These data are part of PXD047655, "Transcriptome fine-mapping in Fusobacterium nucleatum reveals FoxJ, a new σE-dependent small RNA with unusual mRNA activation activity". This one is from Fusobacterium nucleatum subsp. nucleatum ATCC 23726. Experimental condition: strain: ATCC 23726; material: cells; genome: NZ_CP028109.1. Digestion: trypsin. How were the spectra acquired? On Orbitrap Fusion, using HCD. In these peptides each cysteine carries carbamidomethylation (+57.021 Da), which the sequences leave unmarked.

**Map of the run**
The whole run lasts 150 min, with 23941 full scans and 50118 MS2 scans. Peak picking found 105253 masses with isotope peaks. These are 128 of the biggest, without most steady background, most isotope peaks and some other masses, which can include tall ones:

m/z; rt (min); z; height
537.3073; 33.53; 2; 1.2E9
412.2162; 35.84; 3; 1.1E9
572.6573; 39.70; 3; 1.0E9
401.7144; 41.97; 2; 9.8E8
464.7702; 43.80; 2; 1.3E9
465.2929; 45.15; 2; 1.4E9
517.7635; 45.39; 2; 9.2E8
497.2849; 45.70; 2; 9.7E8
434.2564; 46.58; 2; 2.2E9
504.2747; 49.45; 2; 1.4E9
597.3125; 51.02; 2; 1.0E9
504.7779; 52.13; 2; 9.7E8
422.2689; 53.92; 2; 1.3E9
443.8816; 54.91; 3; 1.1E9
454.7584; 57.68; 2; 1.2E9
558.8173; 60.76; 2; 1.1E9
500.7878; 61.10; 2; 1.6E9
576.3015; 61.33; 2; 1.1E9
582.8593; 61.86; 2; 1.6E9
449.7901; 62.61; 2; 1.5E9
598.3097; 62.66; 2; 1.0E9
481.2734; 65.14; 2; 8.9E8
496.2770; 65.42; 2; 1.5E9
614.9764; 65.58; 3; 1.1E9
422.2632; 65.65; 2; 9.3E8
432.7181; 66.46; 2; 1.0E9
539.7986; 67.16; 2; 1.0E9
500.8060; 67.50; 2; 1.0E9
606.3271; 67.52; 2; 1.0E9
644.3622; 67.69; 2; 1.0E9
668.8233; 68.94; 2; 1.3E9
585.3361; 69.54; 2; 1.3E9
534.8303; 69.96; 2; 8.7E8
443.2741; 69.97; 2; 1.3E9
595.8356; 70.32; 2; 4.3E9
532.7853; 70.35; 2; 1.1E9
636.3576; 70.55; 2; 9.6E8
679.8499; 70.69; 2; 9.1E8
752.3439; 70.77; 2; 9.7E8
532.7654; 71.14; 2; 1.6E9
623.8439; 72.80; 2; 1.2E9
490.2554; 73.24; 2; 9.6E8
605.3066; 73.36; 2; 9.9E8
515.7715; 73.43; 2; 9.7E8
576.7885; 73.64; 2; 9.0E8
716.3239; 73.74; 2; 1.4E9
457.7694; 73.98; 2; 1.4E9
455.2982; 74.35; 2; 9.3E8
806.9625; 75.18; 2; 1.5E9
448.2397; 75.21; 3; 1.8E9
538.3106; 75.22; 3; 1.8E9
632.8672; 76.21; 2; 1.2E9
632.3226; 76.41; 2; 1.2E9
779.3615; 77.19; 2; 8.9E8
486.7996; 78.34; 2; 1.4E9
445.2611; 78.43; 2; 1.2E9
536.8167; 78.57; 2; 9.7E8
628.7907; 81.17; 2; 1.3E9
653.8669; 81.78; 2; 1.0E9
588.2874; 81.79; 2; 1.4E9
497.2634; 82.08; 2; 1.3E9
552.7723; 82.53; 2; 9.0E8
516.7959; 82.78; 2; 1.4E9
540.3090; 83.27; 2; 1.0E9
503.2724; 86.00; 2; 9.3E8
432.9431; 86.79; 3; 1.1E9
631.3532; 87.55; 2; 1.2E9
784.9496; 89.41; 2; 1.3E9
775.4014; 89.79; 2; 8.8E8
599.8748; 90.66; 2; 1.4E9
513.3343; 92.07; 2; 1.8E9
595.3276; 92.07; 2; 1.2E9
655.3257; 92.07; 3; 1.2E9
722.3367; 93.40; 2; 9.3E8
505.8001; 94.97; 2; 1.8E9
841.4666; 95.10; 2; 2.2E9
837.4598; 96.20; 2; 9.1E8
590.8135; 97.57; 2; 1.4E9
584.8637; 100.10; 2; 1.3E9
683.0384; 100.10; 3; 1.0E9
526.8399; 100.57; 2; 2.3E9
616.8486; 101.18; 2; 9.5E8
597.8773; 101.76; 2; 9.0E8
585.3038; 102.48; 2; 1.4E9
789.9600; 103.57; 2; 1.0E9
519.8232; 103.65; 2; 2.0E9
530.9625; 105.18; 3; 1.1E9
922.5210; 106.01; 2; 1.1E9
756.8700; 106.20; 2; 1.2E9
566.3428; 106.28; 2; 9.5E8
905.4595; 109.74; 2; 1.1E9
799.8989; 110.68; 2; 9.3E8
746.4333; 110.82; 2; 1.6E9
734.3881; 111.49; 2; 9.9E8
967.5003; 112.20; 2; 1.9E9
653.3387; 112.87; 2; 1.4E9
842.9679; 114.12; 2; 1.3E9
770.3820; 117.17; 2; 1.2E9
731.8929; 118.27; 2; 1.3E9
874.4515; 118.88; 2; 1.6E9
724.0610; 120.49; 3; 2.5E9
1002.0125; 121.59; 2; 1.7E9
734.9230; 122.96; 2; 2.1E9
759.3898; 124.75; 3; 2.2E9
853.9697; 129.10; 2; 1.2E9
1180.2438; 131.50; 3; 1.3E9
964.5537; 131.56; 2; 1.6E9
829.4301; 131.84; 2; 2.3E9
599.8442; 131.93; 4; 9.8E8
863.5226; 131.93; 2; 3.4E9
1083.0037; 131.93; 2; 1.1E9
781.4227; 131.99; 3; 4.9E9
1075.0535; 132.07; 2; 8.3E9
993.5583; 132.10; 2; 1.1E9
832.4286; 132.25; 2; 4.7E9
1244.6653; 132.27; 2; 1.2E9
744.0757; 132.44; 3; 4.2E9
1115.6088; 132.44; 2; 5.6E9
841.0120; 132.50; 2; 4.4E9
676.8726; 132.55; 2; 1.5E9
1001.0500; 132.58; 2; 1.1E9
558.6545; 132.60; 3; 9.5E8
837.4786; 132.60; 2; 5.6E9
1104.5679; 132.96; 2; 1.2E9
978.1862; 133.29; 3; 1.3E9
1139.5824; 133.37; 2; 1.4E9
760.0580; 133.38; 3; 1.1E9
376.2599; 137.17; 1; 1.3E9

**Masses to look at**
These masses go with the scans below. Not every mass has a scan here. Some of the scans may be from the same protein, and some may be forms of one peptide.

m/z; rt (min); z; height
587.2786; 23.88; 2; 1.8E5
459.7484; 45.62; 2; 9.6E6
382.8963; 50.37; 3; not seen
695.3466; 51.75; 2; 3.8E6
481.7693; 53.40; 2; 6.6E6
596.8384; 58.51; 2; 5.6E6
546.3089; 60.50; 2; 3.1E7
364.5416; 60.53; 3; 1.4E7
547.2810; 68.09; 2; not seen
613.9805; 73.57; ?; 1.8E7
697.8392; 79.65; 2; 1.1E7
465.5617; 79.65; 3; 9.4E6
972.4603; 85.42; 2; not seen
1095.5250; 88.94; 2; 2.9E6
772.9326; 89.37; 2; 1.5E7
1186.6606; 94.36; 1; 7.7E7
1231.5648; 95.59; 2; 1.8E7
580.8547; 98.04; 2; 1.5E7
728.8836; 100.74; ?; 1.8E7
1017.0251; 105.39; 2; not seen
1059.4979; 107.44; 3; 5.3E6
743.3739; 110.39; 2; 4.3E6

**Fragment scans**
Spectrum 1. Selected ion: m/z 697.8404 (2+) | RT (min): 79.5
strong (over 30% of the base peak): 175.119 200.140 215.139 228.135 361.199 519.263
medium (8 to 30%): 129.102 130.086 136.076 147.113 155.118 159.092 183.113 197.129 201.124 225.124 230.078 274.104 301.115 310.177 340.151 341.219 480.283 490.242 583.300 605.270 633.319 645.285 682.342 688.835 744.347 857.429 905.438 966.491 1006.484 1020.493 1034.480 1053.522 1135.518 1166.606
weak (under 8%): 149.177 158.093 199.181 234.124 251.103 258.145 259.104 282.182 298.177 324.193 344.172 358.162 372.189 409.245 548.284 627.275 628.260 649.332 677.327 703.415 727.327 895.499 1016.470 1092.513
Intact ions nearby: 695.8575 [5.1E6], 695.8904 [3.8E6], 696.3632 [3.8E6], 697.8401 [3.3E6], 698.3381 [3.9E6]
Peptide call: ELDYLRDEWR (confident)
Peaks accounted for:
361.20  y2
519.26  y7 2+
215.14  a2
175.12  y1
136.08  imm. Y
490.24  y3
688.84  precursor-H2O 2+
744.35  y5-NH3
1034.48  b8
905.44  b7
857.43  y6-NH3
1006.48  a8
1135.52  y8-NH3
605.27  y4
340.15  b3-H2O
225.12  b2-H2O
633.32  y9 2+
159.09  imm. W
1020.49  y7-NH3
158.09  y1-NH3
358.16  b3
548.28  int(DYLR)
344.17  y2-NH3
1016.47  b8-H2O
Likely interfering peptide: NLISGNISDAVYK/2 at m/z 697.37, with y1 147.11, b2 228.14, y2 310.18, b3 341.22, y3 409.25, y4 480.28, y6 682.34, y9 966.49, y10 1053.52, y11 1166.61

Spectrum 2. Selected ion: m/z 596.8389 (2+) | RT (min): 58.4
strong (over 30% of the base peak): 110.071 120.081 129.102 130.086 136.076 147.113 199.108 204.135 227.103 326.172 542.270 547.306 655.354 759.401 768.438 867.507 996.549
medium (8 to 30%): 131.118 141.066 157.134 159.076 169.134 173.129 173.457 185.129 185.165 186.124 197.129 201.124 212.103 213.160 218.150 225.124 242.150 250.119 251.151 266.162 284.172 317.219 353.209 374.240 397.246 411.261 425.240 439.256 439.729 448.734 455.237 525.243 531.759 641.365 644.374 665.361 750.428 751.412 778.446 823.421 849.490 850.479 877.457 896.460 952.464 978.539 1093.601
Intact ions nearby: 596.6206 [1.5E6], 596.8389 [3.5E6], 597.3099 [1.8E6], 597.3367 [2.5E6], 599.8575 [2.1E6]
Peptide call: VPEVLLSGNHK (confident)
Peaks accounted for:
227.10  int(PE)
326.17  b3
129.10  y1-H2O
768.44  y7
655.35  y6
542.27  y5
147.11  y1
867.51  y8
547.31  y10 2+
110.07  imm. H
199.11  int(PE-CO)
996.55  y9
130.09  y1-NH3
169.13  a2
439.26  int(PEVL)
197.13  b2
284.17  y2
173.13  int(LS-CO)
185.17  int(VL-CO)
455.24  y4
201.12  int(LS)
266.16  y2-H2O
751.41  y7-NH3
425.24  b4
397.25  a4
525.24  y5-NH3
850.48  y8-NH3
849.49  y8-H2O
1093.60  y10
978.54  y9-H2O
750.43  y7-H2O
213.16  int(VL)

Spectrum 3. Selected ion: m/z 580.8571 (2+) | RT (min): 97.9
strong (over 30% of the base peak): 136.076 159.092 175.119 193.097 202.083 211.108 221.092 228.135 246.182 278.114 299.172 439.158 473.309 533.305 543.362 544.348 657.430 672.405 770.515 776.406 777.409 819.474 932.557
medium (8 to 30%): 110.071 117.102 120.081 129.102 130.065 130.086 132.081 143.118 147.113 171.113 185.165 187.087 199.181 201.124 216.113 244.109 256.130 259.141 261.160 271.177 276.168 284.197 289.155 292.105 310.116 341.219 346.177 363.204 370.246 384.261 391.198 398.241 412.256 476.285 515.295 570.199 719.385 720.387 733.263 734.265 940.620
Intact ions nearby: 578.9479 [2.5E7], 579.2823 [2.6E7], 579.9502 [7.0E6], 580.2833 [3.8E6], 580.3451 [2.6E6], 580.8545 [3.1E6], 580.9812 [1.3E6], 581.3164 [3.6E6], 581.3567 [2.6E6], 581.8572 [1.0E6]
Peptide call: GYGLLIAGGIVK (confident)
Peaks accounted for:
193.10  a2
278.11  b3
136.08  imm. Y
228.14  int(GGI)
657.43  y7
544.35  y6
221.09  b2
770.52  y8
299.17  int(IAGG)
473.31  y5
246.18  y2
147.11  y1
363.20  a4
940.62  y10
129.10  y1-H2O
391.20  b4
284.20  int(GLL)
130.09  y1-NH3

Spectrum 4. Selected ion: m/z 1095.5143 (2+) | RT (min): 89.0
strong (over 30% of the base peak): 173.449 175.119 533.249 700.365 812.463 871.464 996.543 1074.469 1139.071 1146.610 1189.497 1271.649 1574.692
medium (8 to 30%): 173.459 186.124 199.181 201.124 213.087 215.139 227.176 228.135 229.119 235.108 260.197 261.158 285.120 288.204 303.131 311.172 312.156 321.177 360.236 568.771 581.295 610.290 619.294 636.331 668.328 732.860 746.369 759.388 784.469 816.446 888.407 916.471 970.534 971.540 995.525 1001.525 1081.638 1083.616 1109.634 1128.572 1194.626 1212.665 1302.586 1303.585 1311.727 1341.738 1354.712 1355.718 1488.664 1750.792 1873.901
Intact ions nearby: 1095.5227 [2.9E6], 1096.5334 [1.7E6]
Peptide call: STNLTVSGQLN(+0.98)GETYCAAFR (probable)
Peaks accounted for:
1074.47  y9
175.12  y1
1574.69  y14
1189.50  y10
303.13  b3
1303.59  y11 13C
1001.53  b10
888.41  y7
1302.59  y11
285.12  b3-H2O

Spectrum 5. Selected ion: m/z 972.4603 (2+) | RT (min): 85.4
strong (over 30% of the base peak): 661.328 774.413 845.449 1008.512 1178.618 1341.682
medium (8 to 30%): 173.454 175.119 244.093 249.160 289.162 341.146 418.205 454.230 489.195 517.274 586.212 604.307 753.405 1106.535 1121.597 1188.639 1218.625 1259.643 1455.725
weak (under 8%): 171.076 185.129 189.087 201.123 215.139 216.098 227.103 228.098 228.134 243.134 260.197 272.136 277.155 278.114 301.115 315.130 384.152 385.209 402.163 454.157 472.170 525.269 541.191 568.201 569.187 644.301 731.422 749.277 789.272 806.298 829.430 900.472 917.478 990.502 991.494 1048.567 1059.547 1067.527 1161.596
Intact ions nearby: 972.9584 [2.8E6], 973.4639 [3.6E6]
Peptide call: STGNENYGIYALGSVENR (confident)
Peaks accounted for:
1008.51  y9
1178.62  y11
661.33  y6
845.45  y8
774.41  y7
1341.68  y12
289.16  y2
1455.73  y13
175.12  y1
1121.60  y10
244.09  int(NE)
418.21  y3
517.27  y4
604.31  y5
586.21  b6-NH3
489.20  b5
249.16  int(IY-CO)
189.09  b2
301.12  int(GNE)
272.14  y2-NH3
806.30  b8-NH3
216.10  int(NE-CO)
185.13  int(AL)
228.10  b3-H2O
278.11  int(NY)
991.49  y9-NH3
402.16  int(TGNE)
472.17  b5-NH3
990.50  y9-H2O
277.16  int(IY)
1161.60  y11-NH3
749.28  b7-NH3
644.30  y6-NH3
171.08  b2-H2O

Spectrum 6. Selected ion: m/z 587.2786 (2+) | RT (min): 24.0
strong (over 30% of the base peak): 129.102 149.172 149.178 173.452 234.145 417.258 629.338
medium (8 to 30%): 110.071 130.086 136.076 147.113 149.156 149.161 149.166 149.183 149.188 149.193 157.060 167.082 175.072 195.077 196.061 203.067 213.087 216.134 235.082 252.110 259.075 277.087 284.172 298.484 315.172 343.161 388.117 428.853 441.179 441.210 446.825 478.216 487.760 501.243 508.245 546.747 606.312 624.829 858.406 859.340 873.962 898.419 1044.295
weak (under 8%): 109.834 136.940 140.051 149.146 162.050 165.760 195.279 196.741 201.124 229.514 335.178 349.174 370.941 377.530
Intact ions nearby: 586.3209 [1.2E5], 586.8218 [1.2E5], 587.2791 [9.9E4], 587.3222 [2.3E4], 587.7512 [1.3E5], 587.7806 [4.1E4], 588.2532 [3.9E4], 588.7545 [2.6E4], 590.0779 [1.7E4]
Peptide call: SDINDPDNRK (likely)
Peaks accounted for:
629.34  y5
129.10  y1-H2O
417.26  y3
147.11  y1
203.07  b2
315.17  y5 2+
858.41  y7
130.09  y1-NH3
343.16  int(DIN)
175.07  a2
Likely interfering peptide: EM(+15.99)EYKEDSK/2 at m/z 587.75, with y2 234.15, b2 277.09, y3 349.17, y4 478.22, y5 606.31, y7 898.42

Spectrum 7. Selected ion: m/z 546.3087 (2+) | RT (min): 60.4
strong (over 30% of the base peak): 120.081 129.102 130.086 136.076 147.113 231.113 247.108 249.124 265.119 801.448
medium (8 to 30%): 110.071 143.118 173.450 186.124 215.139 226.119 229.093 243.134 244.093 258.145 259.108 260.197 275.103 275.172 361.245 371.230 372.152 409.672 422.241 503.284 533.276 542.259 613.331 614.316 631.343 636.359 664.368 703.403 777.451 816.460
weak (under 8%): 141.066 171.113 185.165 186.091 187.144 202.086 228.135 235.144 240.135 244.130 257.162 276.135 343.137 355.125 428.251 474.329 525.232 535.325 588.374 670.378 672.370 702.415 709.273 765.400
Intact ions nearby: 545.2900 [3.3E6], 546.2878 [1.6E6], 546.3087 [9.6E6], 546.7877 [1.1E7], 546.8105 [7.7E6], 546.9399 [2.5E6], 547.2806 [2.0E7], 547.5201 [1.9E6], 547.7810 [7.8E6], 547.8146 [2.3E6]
Peptide call: ADKIEIFQK (confident)
Peaks accounted for:
129.10  y1-H2O
147.11  y1
120.08  imm. F
130.09  y1-NH3
503.28  int(IEIF)
258.15  y2-NH3
422.24  y3
664.37  y5
777.45  y6
371.23  int(KIE)
275.17  y2
257.16  y2-H2O
428.25  b4
535.33  y4
670.38  b6

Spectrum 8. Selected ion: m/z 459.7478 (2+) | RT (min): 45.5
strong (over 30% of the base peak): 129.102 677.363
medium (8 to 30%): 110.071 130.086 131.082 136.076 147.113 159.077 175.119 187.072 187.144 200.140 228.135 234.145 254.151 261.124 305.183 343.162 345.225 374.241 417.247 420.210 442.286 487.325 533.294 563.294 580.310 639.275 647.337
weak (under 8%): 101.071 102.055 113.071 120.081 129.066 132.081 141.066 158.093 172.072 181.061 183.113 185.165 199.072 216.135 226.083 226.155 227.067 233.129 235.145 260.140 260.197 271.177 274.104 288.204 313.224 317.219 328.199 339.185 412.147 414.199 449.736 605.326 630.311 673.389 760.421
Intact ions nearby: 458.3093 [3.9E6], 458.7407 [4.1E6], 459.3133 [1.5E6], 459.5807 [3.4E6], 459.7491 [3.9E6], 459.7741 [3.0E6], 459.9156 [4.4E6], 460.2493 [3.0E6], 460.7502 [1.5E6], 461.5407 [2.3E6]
Peptide call: GTINIDASK (confident)
Peaks accounted for:
129.10  y1-H2O
147.11  y1
647.34  y6
420.21  y4
234.15  y2
305.18  y3
130.09  y1-NH3
533.29  y5
131.08  a2
343.16  int(NID)
159.08  b2
254.15  b3-H2O
630.31  y6-NH3
414.20  int(NIDA)
141.07  b2-H2O
216.14  y2-H2O
760.42  y7
274.10  int(DAS)

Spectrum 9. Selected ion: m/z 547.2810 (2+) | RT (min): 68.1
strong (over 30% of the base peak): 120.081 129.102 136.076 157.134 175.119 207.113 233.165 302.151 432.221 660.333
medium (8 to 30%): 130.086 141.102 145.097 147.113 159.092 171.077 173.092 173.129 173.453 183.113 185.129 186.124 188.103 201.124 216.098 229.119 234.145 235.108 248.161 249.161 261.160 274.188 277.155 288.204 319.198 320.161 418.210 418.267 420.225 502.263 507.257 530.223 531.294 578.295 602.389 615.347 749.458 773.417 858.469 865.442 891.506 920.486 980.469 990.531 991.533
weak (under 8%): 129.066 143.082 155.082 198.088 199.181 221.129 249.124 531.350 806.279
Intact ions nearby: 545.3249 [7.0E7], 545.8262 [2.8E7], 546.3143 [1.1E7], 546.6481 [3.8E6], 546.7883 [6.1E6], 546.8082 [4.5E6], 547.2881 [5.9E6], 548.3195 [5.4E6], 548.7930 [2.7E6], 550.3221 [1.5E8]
Peptide call: IDSSLASWSK (confident)
Peaks accounted for:
129.10  y1-H2O
201.12  a2
147.11  y1
229.12  b2
578.30  y5
865.44  y8
234.15  y2
507.26  y4
980.47  y9
130.09  y1-NH3
420.23  y3
159.09  imm. W

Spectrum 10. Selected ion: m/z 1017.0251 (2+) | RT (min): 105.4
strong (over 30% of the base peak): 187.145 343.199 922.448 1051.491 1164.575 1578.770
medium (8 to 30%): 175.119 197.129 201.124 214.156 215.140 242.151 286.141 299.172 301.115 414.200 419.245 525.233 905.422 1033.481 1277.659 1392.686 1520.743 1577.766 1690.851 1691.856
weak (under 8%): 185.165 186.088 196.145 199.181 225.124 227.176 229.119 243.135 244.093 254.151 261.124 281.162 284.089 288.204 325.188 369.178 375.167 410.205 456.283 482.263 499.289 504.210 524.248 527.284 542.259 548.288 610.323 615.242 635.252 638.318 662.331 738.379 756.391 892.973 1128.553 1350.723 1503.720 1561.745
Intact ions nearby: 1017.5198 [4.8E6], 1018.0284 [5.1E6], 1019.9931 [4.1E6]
Peptide call: TIQLGQDIIEPYNEMIR (confident)
Peaks accounted for:
922.45  y7
1164.58  y9
1051.49  y8
343.20  b3
187.15  a2
1578.77  y13 13C
1577.77  y13
1277.66  y10
1392.69  y11
215.14  b2
242.15  int(IQ)
175.12  y1
201.12  int(DI-CO)
1691.86  y14 13C
301.12  int(GQD)
414.20  int(LGQD)
419.25  y3
214.16  int(IQ-CO)
1690.85  y14
905.42  y7-NH3
299.17  int(QLG)
197.13  b2-H2O
1033.48  y8-H2O
1520.74  y12
244.09  int(QD)
504.21  int(EPYN)
229.12  int(DI)
186.09  int(GQ)
225.12  int(IE-H2O)
662.33  y5
456.28  b4
635.25  int(PYNEM)
1503.72  y12-NH3
738.38  b7-H2O
756.39  b7
288.20  y2
325.19  b3-H2O
548.29  y4
261.12  int(PY)
199.18  int(II-CO)
375.17  int(PYN)
243.14  int(IE)
227.18  int(II)

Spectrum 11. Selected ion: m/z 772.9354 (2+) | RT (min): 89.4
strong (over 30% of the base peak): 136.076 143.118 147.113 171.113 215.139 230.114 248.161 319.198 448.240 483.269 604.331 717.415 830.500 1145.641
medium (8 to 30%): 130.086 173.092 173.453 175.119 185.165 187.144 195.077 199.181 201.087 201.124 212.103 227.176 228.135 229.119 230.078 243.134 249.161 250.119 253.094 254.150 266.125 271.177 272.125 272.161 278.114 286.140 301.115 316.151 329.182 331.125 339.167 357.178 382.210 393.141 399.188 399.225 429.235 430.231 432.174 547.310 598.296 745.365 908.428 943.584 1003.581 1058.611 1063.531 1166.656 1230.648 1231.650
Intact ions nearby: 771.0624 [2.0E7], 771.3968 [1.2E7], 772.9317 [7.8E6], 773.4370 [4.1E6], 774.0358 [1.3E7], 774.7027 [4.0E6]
Peptide call: GLTQSDIIIGVEATK (possible) / GLTQSDLIIGVEATK (possible)
Fragments explained for the leading candidate:
604.33  y6
143.12  a2
717.42  y7
830.50  y8
230.11  int(TQ)
171.11  b2
448.24  y4
1145.64  y11
215.14  int(LT)
147.11  y1
248.16  y2
319.20  y3
201.12  int(DI-CO)
254.15  b3-H2O
1058.61  y10
430.23  y4-H2O
943.58  y9
286.14  int(GVE)
316.15  int(SDI)
547.31  y5
229.12  int(DI)
429.24  int(SDII)
272.16  b3
130.09  y1-NH3
201.09  int(EA)
382.21  b4-H2O
357.18  int(GVEA)
199.18  int(II-CO)
432.17  int(TQSD)
399.23  int(IGVE)
212.10  int(TQ-H2O)
227.18  int(II)
173.09  int(AT)
331.13  int(QSD)
187.14  int(LT-CO)

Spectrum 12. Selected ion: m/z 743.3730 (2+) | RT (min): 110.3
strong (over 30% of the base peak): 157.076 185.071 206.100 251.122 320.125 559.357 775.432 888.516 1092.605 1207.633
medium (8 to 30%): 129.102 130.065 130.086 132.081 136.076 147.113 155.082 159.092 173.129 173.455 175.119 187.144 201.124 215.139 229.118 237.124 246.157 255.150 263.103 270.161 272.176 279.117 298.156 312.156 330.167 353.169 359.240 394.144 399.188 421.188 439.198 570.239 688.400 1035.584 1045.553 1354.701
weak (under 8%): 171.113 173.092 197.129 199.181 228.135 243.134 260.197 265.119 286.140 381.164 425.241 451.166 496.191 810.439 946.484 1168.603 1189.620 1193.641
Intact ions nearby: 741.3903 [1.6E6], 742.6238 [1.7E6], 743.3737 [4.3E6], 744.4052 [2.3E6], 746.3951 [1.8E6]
Peptide call: MFDGFLSESIIAR (confident)
Peaks accounted for:
775.43  y7
251.12  a2
888.52  y8
1207.63  y11
1092.61  y10
320.13  int(FDG)
559.36  y5
175.12  y1
688.40  y6
201.12  int(LS)
1035.58  y9
312.16  int(LSE-H2O)
173.13  int(LS-CO)
279.12  b2
330.17  int(LSE)
263.10  int(FD)
246.16  y2
1354.70  y12
394.14  b3
359.24  y3
1189.62  y11-H2O
451.17  b4

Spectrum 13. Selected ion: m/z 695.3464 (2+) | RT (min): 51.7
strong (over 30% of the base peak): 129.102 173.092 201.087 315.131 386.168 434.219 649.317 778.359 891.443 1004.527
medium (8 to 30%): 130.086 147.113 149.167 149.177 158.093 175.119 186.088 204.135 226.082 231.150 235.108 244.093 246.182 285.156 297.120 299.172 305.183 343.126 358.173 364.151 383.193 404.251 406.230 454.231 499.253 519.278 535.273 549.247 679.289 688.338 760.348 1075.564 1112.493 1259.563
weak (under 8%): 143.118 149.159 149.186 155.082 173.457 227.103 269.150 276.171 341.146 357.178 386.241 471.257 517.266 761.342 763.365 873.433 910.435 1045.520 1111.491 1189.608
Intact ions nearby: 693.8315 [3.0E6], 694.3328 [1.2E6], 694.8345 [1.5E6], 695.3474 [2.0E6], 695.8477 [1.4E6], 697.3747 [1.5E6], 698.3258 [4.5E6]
Peptide call: AENAIIENETTGK (confident)
Peaks accounted for:
891.44  y8
315.13  b3
129.10  y1-H2O
778.36  y7
386.17  b4
201.09  b2
1004.53  y9
649.32  y6
173.09  a2
406.23  y4
147.11  y1
305.18  y3
186.09  int(NA)
358.17  a4
299.17  int(NAI)
244.09  int(EN)
158.09  int(NA-CO)
204.14  y2
130.09  y1-NH3
760.35  y7-H2O
535.27  y5
1075.56  y10
226.08  int(EN-H2O)
499.25  b5
297.12  b3-H2O
1189.61  y11
471.26  a5
357.18  int(IEN)
517.27  y5-H2O
873.43  y8-H2O

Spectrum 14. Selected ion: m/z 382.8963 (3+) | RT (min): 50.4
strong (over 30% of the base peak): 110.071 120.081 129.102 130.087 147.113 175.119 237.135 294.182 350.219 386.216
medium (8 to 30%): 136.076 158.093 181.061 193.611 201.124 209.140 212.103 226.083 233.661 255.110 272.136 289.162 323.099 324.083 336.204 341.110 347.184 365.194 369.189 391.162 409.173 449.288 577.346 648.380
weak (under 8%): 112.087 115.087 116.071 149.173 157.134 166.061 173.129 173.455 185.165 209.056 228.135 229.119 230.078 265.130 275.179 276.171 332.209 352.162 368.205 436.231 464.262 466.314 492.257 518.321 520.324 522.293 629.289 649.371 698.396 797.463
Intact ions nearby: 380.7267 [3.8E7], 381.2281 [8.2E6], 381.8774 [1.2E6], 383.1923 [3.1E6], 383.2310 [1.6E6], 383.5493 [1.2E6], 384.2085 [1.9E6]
Peptide call: IVHVQAIPNR (confident)
Peaks accounted for:
386.22  y3
350.22  b3
175.12  y1
110.07  imm. H
369.19  y3-NH3
449.29  b4
272.14  y2-NH3
577.35  b5
289.16  y2
158.09  y1-NH3
336.20  int(VHV)
648.38  b6
365.19  int(HVQ)
193.61  y3 2+
368.21  y3-H2O
185.17  a2
464.26  int(VHVQ)
332.21  b3-H2O
436.23  int(HVQA)
112.09  imm. R-NH3
797.46  y7
698.40  y6

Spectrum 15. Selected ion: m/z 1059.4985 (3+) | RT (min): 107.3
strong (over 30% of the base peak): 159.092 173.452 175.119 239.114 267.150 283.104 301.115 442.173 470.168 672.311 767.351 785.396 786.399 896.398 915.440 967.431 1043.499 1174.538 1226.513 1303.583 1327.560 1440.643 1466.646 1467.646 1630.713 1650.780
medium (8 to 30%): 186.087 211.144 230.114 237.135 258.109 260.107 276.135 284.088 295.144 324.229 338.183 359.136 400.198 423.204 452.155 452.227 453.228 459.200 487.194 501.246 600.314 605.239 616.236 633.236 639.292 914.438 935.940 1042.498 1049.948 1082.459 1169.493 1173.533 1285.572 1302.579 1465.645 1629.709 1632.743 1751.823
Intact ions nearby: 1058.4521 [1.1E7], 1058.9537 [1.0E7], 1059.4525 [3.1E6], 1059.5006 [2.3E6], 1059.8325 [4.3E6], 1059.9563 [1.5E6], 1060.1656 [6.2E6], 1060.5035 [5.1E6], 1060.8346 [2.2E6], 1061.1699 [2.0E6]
Peptide call: FFQENNFVYVHTPIITGSDAEGAGEMFR (confident)
Peaks accounted for:
1650.78  y16
267.15  a2
1327.56  y13
967.43  y9
1226.51  y12
767.35  y7
175.12  y1
1440.64  y14
896.40  y8
258.11  int(AEG)
453.23  y3
295.14  b2
1169.49  y11
1751.82  y17
639.29  y5
400.20  int(YVH)
1082.46  y10
423.20  b3
501.25  int(YVHT)
935.94  y18-H2O 2+
324.23  int(PII)
Likely interfering peptide: QGDWYYEMQELGYNYR/2 at m/z 1057.95, with b2 186.09, b3 301.12, y2 338.18, y3 452.23, b4 487.19, y5 672.31, y6 785.40, y7 914.44, y8 1042.50, y9 1173.53, y10 1302.58, y11 1465.65

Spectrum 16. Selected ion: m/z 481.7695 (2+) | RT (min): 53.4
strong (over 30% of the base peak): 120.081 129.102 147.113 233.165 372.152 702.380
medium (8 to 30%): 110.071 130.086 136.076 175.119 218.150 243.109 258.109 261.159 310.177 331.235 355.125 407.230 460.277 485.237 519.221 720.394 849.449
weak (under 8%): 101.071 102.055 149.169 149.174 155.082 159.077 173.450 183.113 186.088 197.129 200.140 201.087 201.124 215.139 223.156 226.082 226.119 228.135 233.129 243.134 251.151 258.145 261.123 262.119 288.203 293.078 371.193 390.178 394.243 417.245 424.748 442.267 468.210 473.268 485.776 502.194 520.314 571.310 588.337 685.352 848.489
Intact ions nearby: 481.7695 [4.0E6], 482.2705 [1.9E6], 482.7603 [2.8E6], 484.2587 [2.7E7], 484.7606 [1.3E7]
Peptide call: IFNQEIAK (confident)
Peaks accounted for:
120.08  imm. F
129.10  y1-H2O
233.17  a2
372.15  int(NQE)
147.11  y1
702.38  y6
243.11  int(NQ)
849.45  y7
130.09  y1-NH3
218.15  y2
331.24  y3
519.22  int(FNQE)
460.28  y4
258.11  int(QE)
261.16  b2
485.24  int(NQEI)
685.35  y6-NH3
262.12  int(FN)
200.14  y2-H2O
215.14  int(EI-CO)
442.27  y4-H2O
571.31  y5-NH3
102.06  imm. E
588.34  y5
390.18  int(FNQ)
101.07  imm. Q
371.19  int(QEI)
243.13  int(EI)
201.12  y2-NH3

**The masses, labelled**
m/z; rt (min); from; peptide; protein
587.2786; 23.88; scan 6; SDINDPDNRK (uncertain); Autotransporter domain-containing protein (A0ABN5J2N5), if the peptide is right
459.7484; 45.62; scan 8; GTINIDASK; Autotransporter domain-containing protein (A0ABN5J2N5)
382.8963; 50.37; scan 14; IVHVQAIPNR; Autotransporter domain-containing protein (A0ABN5J2N5)
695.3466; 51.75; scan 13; AENAIIENETTGK; Autotransporter domain-containing protein (A0ABN5J2N5)
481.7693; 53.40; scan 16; IFNQEIAK; trmD
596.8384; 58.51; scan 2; VPEVLLSGNHK; trmD
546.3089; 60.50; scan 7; ADKIEIFQK; a variant or close relative of asnS
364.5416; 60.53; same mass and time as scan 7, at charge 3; ADKIEIFQK; a variant or close relative of asnS
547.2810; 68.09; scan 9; IDSSLASWSK; Autotransporter domain-containing protein (A0ABN5J2N5)
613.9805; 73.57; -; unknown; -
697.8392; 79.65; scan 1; ELDYLRDEWR; Autotransporter domain-containing protein (A0ABN5J2N5)
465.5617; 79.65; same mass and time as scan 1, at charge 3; ELDYLRDEWR; Autotransporter domain-containing protein (A0ABN5J2N5)
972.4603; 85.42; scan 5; STGNENYGIYALGSVENR; Autotransporter domain-containing protein (A0ABN5J2N5)
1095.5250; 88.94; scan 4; STNLTVSGQLN(+0.98)GETYCAAFR; a variant or close relative of asnS
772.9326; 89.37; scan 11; GLTQSDIIIGVEATK (I or L uncertain); Autotransporter domain-containing protein (A0ABN5J2N5)
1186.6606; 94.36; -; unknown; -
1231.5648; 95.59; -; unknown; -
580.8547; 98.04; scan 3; GYGLLIAGGIVK; Autotransporter domain-containing protein (A0ABN5J2N5)
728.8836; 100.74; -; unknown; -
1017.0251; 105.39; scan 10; TIQLGQDIIEPYNEMIR; Autotransporter domain-containing protein (A0ABN5J2N5)
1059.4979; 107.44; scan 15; FFQENNFVYVHTPIITGSDAEGAGEMFR; a variant or close relative of asnS
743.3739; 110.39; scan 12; MFDGFLSESIIAR; trmD

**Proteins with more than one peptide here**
- Scans 1, 3, 5, 8, 9, 10, 11, 13 and 14: 9 peptides of Autotransporter domain-containing protein (C7Y58_02630, A0ABN5J2N5). These scans cover residues 1175-1184, 1454-1466, 1683-1700, 1857-1877, 1937-1946, 1979-1993, 1999-2015 and 2136-2145 of its 2429 residues. Scan 6 may belong here too.
- Scans 2, 12 and 16: 3 peptides of tRNA (guanine-N(1)-)-methyltransferase (trmD, Q8R5Y4). These scans cover residues 12-24, 87-94 and 185-195 of its 238 residues.
- Scans 4, 7 and 15: 3 peptides of Asparagine--tRNA ligase (asnS, Q8RH70) or of its close relatives.